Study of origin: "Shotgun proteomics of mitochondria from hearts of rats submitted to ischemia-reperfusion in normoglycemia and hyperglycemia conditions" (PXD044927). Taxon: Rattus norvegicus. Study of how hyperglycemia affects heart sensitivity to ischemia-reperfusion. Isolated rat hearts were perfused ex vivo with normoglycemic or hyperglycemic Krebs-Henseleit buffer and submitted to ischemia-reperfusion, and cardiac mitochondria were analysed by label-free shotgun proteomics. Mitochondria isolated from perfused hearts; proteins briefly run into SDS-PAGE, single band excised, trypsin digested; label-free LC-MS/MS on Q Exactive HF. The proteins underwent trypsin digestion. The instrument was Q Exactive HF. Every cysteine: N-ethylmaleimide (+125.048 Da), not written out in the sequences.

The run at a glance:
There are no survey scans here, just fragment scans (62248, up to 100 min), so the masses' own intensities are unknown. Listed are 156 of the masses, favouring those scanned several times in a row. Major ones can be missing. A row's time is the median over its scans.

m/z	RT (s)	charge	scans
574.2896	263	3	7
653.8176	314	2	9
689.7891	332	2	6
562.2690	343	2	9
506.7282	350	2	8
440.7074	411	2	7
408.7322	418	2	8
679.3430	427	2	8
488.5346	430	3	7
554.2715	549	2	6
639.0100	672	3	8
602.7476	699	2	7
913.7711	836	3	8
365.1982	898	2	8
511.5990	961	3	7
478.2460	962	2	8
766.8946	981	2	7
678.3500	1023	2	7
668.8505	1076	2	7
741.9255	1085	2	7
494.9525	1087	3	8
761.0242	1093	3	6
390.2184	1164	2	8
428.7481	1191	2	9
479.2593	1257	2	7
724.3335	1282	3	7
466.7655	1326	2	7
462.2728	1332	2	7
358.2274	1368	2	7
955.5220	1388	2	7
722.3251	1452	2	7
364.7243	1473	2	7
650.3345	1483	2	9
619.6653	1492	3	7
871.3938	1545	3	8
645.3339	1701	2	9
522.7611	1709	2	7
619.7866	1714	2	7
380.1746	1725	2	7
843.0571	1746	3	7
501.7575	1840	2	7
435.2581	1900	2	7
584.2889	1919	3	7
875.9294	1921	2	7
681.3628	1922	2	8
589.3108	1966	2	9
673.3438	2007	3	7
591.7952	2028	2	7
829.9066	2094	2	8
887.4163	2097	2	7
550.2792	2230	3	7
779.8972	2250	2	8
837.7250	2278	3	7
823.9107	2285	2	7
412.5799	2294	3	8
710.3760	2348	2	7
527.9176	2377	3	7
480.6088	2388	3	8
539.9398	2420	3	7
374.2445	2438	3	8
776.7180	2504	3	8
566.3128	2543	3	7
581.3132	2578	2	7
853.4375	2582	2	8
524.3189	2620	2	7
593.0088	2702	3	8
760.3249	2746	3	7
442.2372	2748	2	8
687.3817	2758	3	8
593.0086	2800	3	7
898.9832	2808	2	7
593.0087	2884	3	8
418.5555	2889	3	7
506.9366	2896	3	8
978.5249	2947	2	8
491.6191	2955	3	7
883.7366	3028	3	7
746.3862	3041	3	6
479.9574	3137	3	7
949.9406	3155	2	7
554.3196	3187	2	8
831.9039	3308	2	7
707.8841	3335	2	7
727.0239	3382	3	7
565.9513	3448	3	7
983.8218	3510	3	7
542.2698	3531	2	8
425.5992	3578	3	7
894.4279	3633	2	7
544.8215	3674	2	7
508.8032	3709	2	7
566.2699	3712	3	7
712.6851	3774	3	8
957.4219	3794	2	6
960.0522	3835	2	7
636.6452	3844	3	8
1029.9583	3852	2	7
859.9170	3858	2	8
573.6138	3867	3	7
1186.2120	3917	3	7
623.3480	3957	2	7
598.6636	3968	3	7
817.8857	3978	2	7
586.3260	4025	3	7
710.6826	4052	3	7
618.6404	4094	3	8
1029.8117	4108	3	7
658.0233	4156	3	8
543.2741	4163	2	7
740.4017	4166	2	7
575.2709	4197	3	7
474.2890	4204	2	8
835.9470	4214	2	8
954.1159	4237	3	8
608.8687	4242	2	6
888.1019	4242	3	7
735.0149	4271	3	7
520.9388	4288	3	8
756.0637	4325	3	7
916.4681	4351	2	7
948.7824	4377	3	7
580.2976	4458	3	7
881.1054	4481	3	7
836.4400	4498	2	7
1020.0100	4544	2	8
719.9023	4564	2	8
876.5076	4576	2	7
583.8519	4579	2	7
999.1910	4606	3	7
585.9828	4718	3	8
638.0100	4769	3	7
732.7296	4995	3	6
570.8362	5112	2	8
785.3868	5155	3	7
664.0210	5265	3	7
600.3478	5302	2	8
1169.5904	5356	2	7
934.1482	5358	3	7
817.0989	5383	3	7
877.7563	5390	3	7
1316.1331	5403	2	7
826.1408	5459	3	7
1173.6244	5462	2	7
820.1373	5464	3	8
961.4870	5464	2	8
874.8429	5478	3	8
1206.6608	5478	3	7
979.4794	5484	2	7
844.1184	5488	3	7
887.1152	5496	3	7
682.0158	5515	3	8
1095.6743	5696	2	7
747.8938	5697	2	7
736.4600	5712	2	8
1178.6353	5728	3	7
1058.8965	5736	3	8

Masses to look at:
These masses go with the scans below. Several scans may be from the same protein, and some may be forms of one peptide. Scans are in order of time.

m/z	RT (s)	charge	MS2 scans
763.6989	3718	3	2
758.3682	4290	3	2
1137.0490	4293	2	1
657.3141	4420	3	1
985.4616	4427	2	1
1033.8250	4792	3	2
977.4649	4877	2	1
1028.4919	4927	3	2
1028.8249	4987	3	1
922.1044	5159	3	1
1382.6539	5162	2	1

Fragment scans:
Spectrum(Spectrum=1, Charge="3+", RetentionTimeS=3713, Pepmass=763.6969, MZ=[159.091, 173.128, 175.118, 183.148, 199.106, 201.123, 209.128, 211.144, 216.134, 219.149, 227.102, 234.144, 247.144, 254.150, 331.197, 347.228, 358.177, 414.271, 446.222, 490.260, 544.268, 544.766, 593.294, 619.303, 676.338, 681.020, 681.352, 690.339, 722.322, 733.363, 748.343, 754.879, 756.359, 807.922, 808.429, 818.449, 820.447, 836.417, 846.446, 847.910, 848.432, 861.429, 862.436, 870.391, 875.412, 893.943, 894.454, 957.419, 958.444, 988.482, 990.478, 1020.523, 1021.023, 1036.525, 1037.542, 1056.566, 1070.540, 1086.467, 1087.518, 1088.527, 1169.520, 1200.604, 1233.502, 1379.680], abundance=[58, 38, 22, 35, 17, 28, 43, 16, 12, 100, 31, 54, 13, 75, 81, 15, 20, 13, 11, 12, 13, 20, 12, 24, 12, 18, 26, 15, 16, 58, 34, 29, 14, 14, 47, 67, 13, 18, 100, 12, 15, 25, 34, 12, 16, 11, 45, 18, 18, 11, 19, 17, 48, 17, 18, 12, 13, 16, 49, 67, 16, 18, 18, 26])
Candidate peptides:
#1 YRELNGLPIM(ox)ESNYFDPSK (almost certain)
Fragment annotation: 216.134 is y2-H2O, 234.144 is y2, 331.197 is y3, 358.177 is b6-H2O++, 446.222 is y4, 593.294 is y5, 676.338 is b5, 722.322 is y12++, 733.363 is b6, 756.359 is y6, 818.449 is a7, 846.446 is b7, 870.391 is y7, 957.419 is y8, 1056.566 is b9, 1086.467 is y9, 1233.502 is y10

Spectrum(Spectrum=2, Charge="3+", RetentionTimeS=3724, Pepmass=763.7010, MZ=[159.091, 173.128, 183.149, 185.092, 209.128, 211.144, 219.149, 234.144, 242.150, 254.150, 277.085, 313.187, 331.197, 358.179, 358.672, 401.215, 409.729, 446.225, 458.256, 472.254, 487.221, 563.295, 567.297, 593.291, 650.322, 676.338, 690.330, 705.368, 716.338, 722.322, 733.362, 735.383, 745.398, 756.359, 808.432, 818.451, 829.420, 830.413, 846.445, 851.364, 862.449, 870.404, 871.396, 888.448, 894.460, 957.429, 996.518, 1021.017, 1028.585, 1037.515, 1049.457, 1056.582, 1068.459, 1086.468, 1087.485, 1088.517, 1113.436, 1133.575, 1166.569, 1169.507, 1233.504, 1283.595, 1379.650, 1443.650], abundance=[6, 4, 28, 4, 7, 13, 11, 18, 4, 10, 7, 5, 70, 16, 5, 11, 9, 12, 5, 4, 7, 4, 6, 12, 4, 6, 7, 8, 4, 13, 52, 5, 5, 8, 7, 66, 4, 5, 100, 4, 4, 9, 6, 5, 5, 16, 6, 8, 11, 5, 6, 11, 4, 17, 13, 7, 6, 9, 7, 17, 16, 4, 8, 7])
Same precursor as scan 1 and at about the same time. Shared peaks include scan 1's y4, y5, y6, y7, y8, y9, y10 and y12++.
Candidate peptides:
#1 YRELNGLPIM(ox)ESNYFDPSK (almost certain)
Fragment annotation: 183.149 is internal-LP-CO, 185.092 is internal-PS, 211.144 is internal-LP, 234.144 is y2, 277.085 is internal-M(ox)E, 313.187 is y3-H2O, 331.197 is y3, 358.179 is b6-H2O++, 358.672 is b6-NH3++, 446.225 is y4, 472.254 is b8++, 487.221 is internal-PIM(ox)E, 593.291 is y5, 676.338 is b5, 690.330 is y12-CH4SO++, 705.368 is a6, 716.338 is b6-NH3, 722.322 is y12++, 733.362 is b6, 756.359 is y6, 818.451 is a7, 829.420 is b7-NH3, 846.445 is b7, 870.404 is y7, 957.429 is y8, 1028.585 is a9, 1056.582 is b9, 1068.459 is y9-H2O, 1086.468 is y9, 1169.507 is y10-CH4SO, 1233.504 is y10, 1379.650 is y12-CH4SO, 1443.650 is y12

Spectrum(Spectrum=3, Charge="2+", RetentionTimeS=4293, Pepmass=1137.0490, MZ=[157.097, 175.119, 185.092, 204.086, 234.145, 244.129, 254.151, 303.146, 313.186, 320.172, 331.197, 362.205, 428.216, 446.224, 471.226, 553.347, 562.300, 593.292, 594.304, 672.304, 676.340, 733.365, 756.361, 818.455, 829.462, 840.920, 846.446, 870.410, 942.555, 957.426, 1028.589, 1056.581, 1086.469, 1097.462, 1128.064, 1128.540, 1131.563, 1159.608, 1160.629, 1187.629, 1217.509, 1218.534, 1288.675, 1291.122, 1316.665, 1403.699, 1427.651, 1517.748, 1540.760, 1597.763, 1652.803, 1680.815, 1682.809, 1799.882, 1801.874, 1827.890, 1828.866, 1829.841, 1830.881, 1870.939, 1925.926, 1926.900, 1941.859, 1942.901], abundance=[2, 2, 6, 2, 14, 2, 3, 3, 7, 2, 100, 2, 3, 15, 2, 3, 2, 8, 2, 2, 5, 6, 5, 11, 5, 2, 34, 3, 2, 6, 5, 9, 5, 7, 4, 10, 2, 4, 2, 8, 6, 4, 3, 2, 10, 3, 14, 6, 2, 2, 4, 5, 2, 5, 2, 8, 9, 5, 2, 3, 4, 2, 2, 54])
Against scan 1, the neutral mass is about 15.99 Da lighter. The peaks in common include scan 1's y2, y3, y4, y5, y6, y7, y8 and y9. Shifted by that mass: scan 1's y10 to 1217.509.
Candidate peptides:
#1 YRELNGLPIMESNYFDPSK (almost certain)
Fragment annotation: 157.097 is internal-PS-CO, 185.092 is internal-PS, 234.145 is y2, 303.146 is b2-NH3, 313.186 is y3-H2O, 320.172 is b2, 331.197 is y3, 428.216 is y4-H2O, 446.224 is y4, 471.226 is internal-PIME, 562.300 is b4, 593.292 is y5, 594.304 is b10++, 672.304 is internal-PIMESN, 676.340 is b5, 733.365 is b6, 756.361 is y6, 818.455 is a7, 840.920 is b14++, 846.446 is b7, 870.410 is y7, 957.426 is y8, 1028.589 is a9, 1056.581 is b9, 1086.469 is y9, 1128.064 is parent-H2O++, 1128.540 is parent-NH3++, 1187.629 is b10, 1217.509 is y10, 1288.675 is a11, 1316.665 is b11, 1403.699 is b12, 1427.651 is y12, 1517.748 is b13, 1540.760 is y13, 1597.763 is y14, 1652.803 is a14, 1680.815 is b14, 1799.882 is a15, 1827.890 is b15, 1942.901 is b16

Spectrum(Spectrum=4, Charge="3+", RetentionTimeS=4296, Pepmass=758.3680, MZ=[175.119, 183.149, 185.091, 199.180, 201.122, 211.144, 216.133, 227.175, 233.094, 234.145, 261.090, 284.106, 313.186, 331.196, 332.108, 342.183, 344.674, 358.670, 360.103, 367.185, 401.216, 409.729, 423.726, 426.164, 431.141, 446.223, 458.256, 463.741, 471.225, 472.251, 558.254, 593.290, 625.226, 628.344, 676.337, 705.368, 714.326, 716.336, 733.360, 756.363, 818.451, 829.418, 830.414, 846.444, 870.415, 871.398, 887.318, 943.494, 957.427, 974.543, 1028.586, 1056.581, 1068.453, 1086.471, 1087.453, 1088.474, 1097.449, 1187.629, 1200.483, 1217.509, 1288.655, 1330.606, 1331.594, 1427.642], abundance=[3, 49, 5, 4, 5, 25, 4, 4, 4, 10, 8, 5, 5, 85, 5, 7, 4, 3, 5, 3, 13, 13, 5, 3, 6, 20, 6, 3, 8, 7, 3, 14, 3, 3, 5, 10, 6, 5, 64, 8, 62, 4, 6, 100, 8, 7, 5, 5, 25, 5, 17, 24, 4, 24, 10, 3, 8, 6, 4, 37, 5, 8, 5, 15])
Same neutral mass as scan 3, at another charge and at about the same time. The peaks in common include that scan's y2, y3, y4, y5, y8, y9, y10 and y12.
Candidate peptides:
#1 YRELNGLPIMESNYFDPSK (almost certain)
Fragment annotation: 183.149 is internal-LP-CO, 185.091 is internal-PS, 211.144 is internal-LP, 216.133 is y2-H2O, 233.094 is internal-ME-CO, 234.145 is y2, 261.090 is internal-ME, 313.186 is y3-H2O, 331.196 is y3, 342.183 is internal-PIM, 358.670 is b6-NH3++, 367.185 is b6++, 423.726 is b7++, 426.164 is internal-YFD, 446.223 is y4, 463.741 is b8-NH3++, 471.225 is internal-PIME, 472.251 is b8++, 558.254 is internal-PIMES, 593.290 is y5, 676.337 is b5, 705.368 is a6, 714.326 is y12++, 716.336 is b6-NH3, 733.360 is b6, 818.451 is a7, 829.418 is b7-NH3, 846.444 is b7, 943.494 is b8, 957.427 is y8, 1028.586 is a9, 1056.581 is b9, 1068.453 is y9-H2O, 1086.471 is y9, 1187.629 is b10, 1200.483 is y10-NH3, 1217.509 is y10, 1427.642 is y12

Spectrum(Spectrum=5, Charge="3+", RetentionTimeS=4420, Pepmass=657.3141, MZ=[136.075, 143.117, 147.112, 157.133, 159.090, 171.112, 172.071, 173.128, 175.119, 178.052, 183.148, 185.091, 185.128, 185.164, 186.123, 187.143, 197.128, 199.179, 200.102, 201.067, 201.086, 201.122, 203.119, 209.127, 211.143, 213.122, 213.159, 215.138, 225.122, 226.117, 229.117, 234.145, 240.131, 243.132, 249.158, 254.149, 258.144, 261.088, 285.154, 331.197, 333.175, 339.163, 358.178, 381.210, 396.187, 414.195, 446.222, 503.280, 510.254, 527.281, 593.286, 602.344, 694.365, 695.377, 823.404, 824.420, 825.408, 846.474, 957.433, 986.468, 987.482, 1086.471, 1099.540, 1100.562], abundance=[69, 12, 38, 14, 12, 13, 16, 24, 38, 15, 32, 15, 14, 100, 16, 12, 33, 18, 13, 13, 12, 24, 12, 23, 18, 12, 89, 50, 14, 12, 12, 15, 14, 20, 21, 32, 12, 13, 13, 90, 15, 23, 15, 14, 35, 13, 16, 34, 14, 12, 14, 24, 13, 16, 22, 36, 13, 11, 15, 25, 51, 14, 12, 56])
Relative to scan 1, the neutral mass is about 319.15 Da lighter. Recurring here: that scan's y2, y3, y4, y5, y8 and y9.
Candidate peptides:
#1 ELNGLPIM(ox)ESNYFDPSK (almost certain)
Fragment annotation: 136.075 is Y immonium, 147.112 is y1, 215.138 is a2, 225.122 is b2-H2O, 234.145 is y2, 243.132 is b2, 285.154 is internal-LNG, 331.197 is y3, 339.163 is b3-H2O, 358.178 is internal-PIM(ox), 396.187 is b4-H2O, 414.195 is b4, 446.222 is y4, 510.254 is b5-NH3, 527.281 is b5, 593.286 is y5, 957.433 is y8, 1086.471 is y9

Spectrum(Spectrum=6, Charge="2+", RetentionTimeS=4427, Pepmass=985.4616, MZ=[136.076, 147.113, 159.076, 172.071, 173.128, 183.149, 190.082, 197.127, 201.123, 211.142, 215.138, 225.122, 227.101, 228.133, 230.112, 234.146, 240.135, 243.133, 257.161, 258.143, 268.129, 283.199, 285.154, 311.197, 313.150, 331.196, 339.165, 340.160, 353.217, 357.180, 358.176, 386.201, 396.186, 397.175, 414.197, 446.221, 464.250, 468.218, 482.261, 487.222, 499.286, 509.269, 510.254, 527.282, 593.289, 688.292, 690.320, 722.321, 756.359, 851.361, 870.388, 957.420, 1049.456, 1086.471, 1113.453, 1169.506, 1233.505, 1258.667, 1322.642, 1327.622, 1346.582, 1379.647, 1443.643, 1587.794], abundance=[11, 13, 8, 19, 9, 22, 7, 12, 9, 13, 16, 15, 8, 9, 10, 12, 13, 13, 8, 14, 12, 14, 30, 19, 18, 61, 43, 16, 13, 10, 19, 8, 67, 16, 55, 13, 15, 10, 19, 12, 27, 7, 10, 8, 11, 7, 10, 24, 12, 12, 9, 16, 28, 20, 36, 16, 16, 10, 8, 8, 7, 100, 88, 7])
Same neutral mass as scan 5, at another charge and at about the same time. The peaks in common include that scan's b5, y1, y2, y3, y4, y5, y8 and y9.
Candidate peptides:
#1 ELNGLPIM(ox)ESNYFDPSK (almost certain)
Fragment annotation: 136.076 is Y immonium, 147.113 is y1, 172.071 is internal-NG, 183.149 is internal-LP-CO, 211.142 is internal-LP, 215.138 is a2, 225.122 is b2-H2O, 228.133 is internal-LN, 234.146 is y2, 243.133 is b2, 285.154 is internal-LNG, 331.196 is y3, 339.165 is b3-H2O, 357.180 is b3, 358.176 is internal-PIM(ox), 386.201 is a4, 396.186 is b4-H2O, 397.175 is b4-NH3, 414.197 is b4, 446.221 is y4, 487.222 is internal-PIM(ox)E, 499.286 is a5, 509.269 is b5-H2O, 510.254 is b5-NH3, 527.282 is b5, 593.289 is y5, 688.292 is internal-PIM(ox)ESN, 690.320 is y12-CH4SO++, 722.321 is y12++, 756.359 is y6, 870.388 is y7, 957.420 is y8, 1086.471 is y9, 1169.506 is y10-CH4SO, 1233.505 is y10, 1346.582 is y11, 1379.647 is y12-CH4SO, 1443.643 is y12

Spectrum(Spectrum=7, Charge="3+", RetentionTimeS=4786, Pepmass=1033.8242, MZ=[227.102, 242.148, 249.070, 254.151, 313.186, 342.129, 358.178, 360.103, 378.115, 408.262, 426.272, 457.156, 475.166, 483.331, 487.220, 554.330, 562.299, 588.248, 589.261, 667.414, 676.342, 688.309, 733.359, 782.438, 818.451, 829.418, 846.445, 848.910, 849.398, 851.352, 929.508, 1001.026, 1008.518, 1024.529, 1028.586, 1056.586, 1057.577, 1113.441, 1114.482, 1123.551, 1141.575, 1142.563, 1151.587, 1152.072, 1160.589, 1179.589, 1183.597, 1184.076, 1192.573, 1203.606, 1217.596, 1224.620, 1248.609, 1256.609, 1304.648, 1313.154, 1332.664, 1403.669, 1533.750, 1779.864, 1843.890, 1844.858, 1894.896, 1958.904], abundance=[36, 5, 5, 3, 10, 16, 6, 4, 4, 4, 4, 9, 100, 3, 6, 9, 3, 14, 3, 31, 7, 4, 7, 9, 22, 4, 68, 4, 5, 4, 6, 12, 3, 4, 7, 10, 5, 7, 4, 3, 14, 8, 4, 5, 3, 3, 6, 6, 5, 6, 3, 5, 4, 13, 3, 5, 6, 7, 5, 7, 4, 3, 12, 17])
Relative to scan 2, the neutral mass is about 810.37 Da heavier. Recurring here: that scan's b5, b6, b7 and b9. Shifted by that mass: scan 2's y3 to 1141.575 (y10 here), y4 to 1256.609 (y11 here), y5 to 1403.669 (y12 here).
Candidate peptides:
#1 YRELNGLPIM(ox)ESNYFDPSKIQLPEDD (almost certain)
Fragment annotation: 227.102 is internal-PE, 242.148 is internal-IQ, 249.070 is y2, 313.186 is internal-PSK, 342.129 is internal-PED, 358.178 is b6-H2O++, 360.103 is y3-H2O, 378.115 is y3, 426.272 is internal-PSKI, 457.156 is y4-H2O, 475.166 is y4, 483.331 is internal-KIQL, 487.220 is internal-PIM(ox)E, 554.330 is internal-PSKIQ, 562.299 is b4, 588.248 is y5, 667.414 is internal-PSKIQL, 676.342 is b5, 733.359 is b6, 818.451 is a7, 829.418 is b7-NH3, 846.445 is b7, 848.910 is b14++, 1028.586 is a9, 1056.586 is b9, 1123.551 is y10-H2O, 1141.575 is y10, 1183.597 is b20-H2O++, 1184.076 is y20++, 1192.573 is b20++, 1203.606 is b10, 1256.609 is y11, 1304.648 is b22-NH3++, 1313.154 is b22++, 1332.664 is b11, 1403.669 is y12, 1533.750 is b13, 1779.864 is b15-CH4SO, 1843.890 is b15, 1894.896 is b16-CH4SO, 1958.904 is b16

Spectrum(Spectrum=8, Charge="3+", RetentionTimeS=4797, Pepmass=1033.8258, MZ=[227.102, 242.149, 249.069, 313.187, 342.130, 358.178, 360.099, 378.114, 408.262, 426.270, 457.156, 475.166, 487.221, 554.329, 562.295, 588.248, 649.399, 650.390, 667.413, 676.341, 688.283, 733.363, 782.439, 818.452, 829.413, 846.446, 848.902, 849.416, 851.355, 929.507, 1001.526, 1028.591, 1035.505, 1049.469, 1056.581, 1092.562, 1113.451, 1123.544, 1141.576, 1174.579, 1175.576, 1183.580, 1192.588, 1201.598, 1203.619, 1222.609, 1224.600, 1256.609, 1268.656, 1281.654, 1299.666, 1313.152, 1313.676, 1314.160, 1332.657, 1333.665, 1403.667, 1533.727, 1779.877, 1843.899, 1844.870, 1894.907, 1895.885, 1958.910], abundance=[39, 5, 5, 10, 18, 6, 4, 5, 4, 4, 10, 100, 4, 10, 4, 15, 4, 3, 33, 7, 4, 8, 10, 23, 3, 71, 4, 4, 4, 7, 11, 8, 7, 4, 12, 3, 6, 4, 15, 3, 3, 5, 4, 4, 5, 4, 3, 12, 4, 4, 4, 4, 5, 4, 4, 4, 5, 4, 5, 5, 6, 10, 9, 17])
The same precursor as scan 7 and at about the same time. Shared peaks include scan 7's b22++, y2, y3, y4, y5, y10, y11 and y12.
Candidate peptides:
#1 YRELNGLPIM(ox)ESNYFDPSKIQLPEDD (almost certain)
Fragment annotation: 227.102 is internal-PE, 242.149 is internal-IQ, 249.069 is y2, 313.187 is internal-PSK, 342.130 is internal-PED, 358.178 is b6-H2O++, 360.099 is y3-H2O, 378.114 is y3, 426.270 is internal-PSKI, 457.156 is y4-H2O, 475.166 is y4, 487.221 is internal-PIM(ox)E, 554.329 is internal-PSKIQ, 562.295 is b4, 588.248 is y5, 667.413 is internal-PSKIQL, 676.341 is b5, 733.363 is b6, 818.452 is a7, 829.413 is b7-NH3, 846.446 is b7, 848.902 is b14++, 1028.591 is a9, 1056.581 is b9, 1141.576 is y10, 1183.580 is b20-H2O++, 1192.588 is b20++, 1203.619 is b10, 1256.609 is y11, 1268.656 is b11-CH4SO, 1313.152 is b22++, 1332.657 is b11, 1333.665 is b11 13C, 1403.667 is y12, 1533.727 is b13, 1779.877 is b15-CH4SO, 1958.910 is b16

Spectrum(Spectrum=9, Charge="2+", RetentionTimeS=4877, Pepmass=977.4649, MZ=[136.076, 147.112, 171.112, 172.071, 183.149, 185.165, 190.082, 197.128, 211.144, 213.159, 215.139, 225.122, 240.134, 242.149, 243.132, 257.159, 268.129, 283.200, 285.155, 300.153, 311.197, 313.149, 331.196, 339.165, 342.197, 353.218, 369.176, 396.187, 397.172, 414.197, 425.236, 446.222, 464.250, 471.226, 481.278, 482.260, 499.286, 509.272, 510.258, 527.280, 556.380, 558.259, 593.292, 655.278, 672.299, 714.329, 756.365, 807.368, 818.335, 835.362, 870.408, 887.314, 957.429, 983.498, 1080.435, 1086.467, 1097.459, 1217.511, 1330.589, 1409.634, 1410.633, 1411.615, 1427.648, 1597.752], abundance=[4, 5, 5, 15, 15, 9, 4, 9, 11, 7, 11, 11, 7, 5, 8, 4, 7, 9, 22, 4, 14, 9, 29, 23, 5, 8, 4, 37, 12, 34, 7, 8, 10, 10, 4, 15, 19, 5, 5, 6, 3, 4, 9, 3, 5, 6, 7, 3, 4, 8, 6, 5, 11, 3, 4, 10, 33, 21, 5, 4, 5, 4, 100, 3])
Relative to scan 6, the neutral mass is about 15.99 Da lighter. The peaks in common include that scan's b4, b5, y1, y3, y4, y5, y8 and y9. Moved by the same mass, divided by the ion's charge: scan 6's y10 to 1217.511, y11 to 1330.589, y12 to 1427.648, y12++ to 714.329.
Candidate peptides:
#1 ELNGLPIMESNYFDPSK (almost certain)
Fragment annotation: 136.076 is Y immonium, 147.112 is y1, 171.112 is internal-GL, 172.071 is internal-NG, 183.149 is internal-LP-CO, 211.144 is internal-LP, 215.139 is a2, 225.122 is b2-H2O, 243.132 is b2, 285.155 is internal-LNG, 331.196 is y3, 339.165 is b3-H2O, 396.187 is b4-H2O, 397.172 is b4-NH3, 414.197 is b4, 446.222 is y4, 471.226 is internal-PIME, 499.286 is a5, 509.272 is b5-H2O, 510.258 is b5-NH3, 527.280 is b5, 558.259 is internal-PIMES, 593.292 is y5, 672.299 is internal-PIMESN, 714.329 is y12++, 957.429 is y8, 1086.467 is y9, 1217.511 is y10, 1330.589 is y11, 1409.634 is y12-H2O, 1410.633 is y12-NH3, 1427.648 is y12, 1597.752 is y14

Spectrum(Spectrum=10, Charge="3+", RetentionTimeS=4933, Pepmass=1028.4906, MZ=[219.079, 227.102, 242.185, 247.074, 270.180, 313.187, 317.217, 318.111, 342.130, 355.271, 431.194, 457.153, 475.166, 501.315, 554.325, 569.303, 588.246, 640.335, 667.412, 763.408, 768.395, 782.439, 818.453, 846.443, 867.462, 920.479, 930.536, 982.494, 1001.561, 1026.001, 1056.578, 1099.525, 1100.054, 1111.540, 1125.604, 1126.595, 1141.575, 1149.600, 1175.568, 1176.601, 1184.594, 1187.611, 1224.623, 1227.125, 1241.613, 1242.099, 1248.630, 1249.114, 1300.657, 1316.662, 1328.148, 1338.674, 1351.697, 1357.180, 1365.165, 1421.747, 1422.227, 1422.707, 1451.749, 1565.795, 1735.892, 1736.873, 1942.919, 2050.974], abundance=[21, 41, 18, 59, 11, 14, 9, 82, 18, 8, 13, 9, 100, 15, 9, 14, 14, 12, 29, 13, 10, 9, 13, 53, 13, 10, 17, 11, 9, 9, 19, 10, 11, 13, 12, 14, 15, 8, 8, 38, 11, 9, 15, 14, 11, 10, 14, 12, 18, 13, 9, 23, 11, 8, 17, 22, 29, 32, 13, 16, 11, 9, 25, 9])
Against scan 7, this peptide measures about 16.00 Da lighter. Recurring here: that scan's b7, b9, y4, y5 and y10. Moved by the same mass, divided by the ion's charge: scan 7's b10 to 1187.611, b11 to 1316.662, b16 to 1942.919, b20++ to 1184.594.
Candidate peptides:
#1 YRELNGLPIMESNYFDPSKIQLPEDD (highly likely)
Fragment annotation: 313.187 is internal-PSK, 342.130 is internal-PED, 457.153 is y4-H2O, 475.166 is y4, 554.325 is internal-PSKIQ, 588.246 is y5, 667.412 is internal-PSKIQL, 818.453 is a7, 846.443 is b7, 1056.578 is b9, 1141.575 is y10, 1175.568 is b20-H2O++, 1184.594 is b20++, 1187.611 is b10, 1248.630 is b21++, 1316.662 is b11, 1942.919 is b16

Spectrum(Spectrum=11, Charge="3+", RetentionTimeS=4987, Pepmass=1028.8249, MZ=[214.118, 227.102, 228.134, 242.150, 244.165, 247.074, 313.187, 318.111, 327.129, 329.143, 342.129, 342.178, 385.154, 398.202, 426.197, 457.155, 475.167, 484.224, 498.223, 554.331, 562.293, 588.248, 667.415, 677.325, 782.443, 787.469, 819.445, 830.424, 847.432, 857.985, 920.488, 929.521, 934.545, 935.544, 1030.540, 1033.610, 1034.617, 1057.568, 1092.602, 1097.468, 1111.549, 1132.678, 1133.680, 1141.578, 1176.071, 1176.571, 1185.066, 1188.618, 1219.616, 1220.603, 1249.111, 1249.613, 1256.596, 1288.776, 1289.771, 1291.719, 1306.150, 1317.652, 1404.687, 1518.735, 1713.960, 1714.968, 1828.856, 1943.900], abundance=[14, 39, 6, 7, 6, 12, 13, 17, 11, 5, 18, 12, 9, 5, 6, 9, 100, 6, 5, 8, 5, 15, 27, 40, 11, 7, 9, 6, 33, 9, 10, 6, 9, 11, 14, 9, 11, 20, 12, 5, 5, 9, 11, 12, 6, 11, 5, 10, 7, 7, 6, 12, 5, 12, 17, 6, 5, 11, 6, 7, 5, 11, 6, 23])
Relative to scan 10, this peptide measures about 1.00 Da heavier. The peaks in common include scan 10's y4, y5 and y10. Moved by the same mass: that scan's b7 to 847.432, b9 to 1057.568, b10 to 1188.618, b11 to 1317.652, b16 to 1943.900.
Candidate peptides:
#1 YRELN(deam)GLPIMESNYFDPSKIQLPEDD (almost certain)
Fragment annotation: 227.102 is internal-PE, 242.150 is internal-IQ, 313.187 is internal-PSK, 342.129 is internal-PED, 457.155 is y4-H2O, 475.167 is y4, 554.331 is internal-PSKIQ, 562.293 is b4, 588.248 is y5, 667.415 is internal-PSKIQL, 677.325 is b5, 847.432 is b7, 1057.568 is b9, 1141.578 is y10, 1176.071 is y20++, 1176.571 is b20-NH3++, 1185.066 is b20++, 1188.618 is b10, 1249.111 is b21++, 1249.613 is b21++ 13C, 1256.596 is y11, 1317.652 is b11, 1404.687 is b12, 1518.735 is b13, 1828.856 is b15, 1943.900 is b16

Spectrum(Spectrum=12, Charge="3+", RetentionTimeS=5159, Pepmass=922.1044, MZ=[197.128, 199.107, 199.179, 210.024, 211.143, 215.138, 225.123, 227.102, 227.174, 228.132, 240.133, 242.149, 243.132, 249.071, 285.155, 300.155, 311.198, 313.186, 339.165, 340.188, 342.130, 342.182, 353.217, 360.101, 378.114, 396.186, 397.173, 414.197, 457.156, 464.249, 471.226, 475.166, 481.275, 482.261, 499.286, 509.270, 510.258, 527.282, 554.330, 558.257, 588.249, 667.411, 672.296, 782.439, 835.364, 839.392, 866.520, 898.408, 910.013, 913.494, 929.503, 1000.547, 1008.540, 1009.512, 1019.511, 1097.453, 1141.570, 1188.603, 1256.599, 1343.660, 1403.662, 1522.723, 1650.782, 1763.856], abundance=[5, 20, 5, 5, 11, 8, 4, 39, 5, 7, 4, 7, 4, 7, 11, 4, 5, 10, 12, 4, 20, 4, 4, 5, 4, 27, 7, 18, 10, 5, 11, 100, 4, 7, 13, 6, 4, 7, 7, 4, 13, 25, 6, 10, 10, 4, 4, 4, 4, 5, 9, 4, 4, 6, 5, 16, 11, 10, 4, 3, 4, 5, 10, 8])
Relative to scan 10, the neutral mass is about 319.16 Da lighter. Recurring here: scan 10's y4, y5 and y10. Shifted by that mass: scan 10's b7 to 527.282 (b5 here).
Candidate peptides:
#1 ELNGLPIMESNYFDPSKIQLPEDD (highly likely)
Fragment annotation: 199.107 is internal-PE-CO, 211.143 is internal-LP, 215.138 is a2, 225.123 is b2-H2O, 227.102 is internal-PE, 228.132 is internal-LN, 242.149 is internal-IQ, 243.132 is b2, 249.071 is y2, 285.155 is internal-LNG, 313.186 is internal-PSK, 339.165 is b3-H2O, 340.188 is internal-LPE, 342.130 is internal-PED, 342.182 is internal-PIM, 360.101 is y3-H2O, 378.114 is y3, 396.186 is b4-H2O, 397.173 is b4-NH3, 414.197 is b4, 457.156 is y4-H2O, 471.226 is internal-PIME, 475.166 is y4, 499.286 is a5, 509.270 is b5-H2O, 510.258 is b5-NH3, 527.282 is b5, 554.330 is internal-PSKIQ, 558.257 is internal-PIMES, 588.249 is y5, 667.411 is internal-PSKIQL, 672.296 is internal-PIMESN, 1141.570 is y10, 1256.599 is y11, 1403.662 is y12

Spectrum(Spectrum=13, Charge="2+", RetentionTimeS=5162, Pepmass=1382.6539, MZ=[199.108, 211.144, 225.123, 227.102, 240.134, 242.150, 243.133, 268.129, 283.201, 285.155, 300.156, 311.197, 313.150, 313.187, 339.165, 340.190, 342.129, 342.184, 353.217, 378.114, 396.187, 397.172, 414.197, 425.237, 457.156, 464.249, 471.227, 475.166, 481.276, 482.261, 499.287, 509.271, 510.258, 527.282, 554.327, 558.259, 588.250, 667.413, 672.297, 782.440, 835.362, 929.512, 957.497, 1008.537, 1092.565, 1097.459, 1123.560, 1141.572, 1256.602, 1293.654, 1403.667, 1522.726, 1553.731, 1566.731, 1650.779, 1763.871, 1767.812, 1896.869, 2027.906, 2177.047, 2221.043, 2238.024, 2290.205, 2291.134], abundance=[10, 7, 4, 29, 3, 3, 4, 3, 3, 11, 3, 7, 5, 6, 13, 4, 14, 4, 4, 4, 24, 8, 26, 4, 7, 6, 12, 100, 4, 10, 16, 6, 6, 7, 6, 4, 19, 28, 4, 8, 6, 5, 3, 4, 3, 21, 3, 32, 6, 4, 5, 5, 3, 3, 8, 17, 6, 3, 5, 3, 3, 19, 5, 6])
Same neutral mass as scan 12, in a different charge state and at about the same time. The peaks in common include scan 12's b4, b5, y3, y4, y5, y10, y11 and y12.
Candidate peptides:
#1 ELNGLPIMESNYFDPSKIQLPEDD (almost certain)
Fragment annotation: 199.108 is internal-PE-CO, 211.144 is internal-LP, 225.123 is b2-H2O, 227.102 is internal-PE, 242.150 is internal-IQ, 243.133 is b2, 285.155 is internal-LNG, 313.187 is internal-PSK, 339.165 is b3-H2O, 342.129 is internal-PED, 342.184 is internal-PIM, 378.114 is y3, 396.187 is b4-H2O, 397.172 is b4-NH3, 414.197 is b4, 457.156 is y4-H2O, 471.227 is internal-PIME, 475.166 is y4, 499.287 is a5, 509.271 is b5-H2O, 510.258 is b5-NH3, 527.282 is b5, 554.327 is internal-PSKIQ, 558.259 is internal-PIMES, 588.250 is y5, 667.413 is internal-PSKIQL, 672.297 is internal-PIMESN, 957.497 is y8, 1123.560 is y10-H2O, 1141.572 is y10, 1256.602 is y11, 1403.667 is y12, 1566.731 is y13, 1767.812 is y15, 2177.047 is b19, 2238.024 is y19

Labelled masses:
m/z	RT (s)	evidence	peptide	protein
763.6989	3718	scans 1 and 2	YRELNGLPIM(ox)ESNYFDPSK	Ndufb11
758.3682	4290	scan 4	YRELNGLPIMESNYFDPSK	Ndufb11
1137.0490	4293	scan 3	YRELNGLPIMESNYFDPSK	Ndufb11
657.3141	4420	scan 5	ELNGLPIM(ox)ESNYFDPSK	Ndufb11
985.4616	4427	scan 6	ELNGLPIM(ox)ESNYFDPSK	Ndufb11
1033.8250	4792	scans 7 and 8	YRELNGLPIM(ox)ESNYFDPSKIQLPEDD	Ndufb11
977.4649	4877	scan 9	ELNGLPIMESNYFDPSK	Ndufb11
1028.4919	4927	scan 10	YRELNGLPIMESNYFDPSKIQLPEDD	Ndufb11
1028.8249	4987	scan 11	YRELN(deam)GLPIMESNYFDPSKIQLPEDD	Ndufb11
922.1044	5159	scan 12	ELNGLPIMESNYFDPSKIQLPEDD	Ndufb11
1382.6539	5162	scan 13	ELNGLPIMESNYFDPSKIQLPEDD	Ndufb11

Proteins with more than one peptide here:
- Scans 1, 2, 3, 4, 5, 6, 7, 8, 9, 10, 11, 12 and 13: 4 peptides of NADH dehydrogenase [ubiquinone] 1 beta subcomplex subunit 11, mitochondrial (Ndufb11, A6JZT7). These scans cover residues 126-151 of its 151 residues.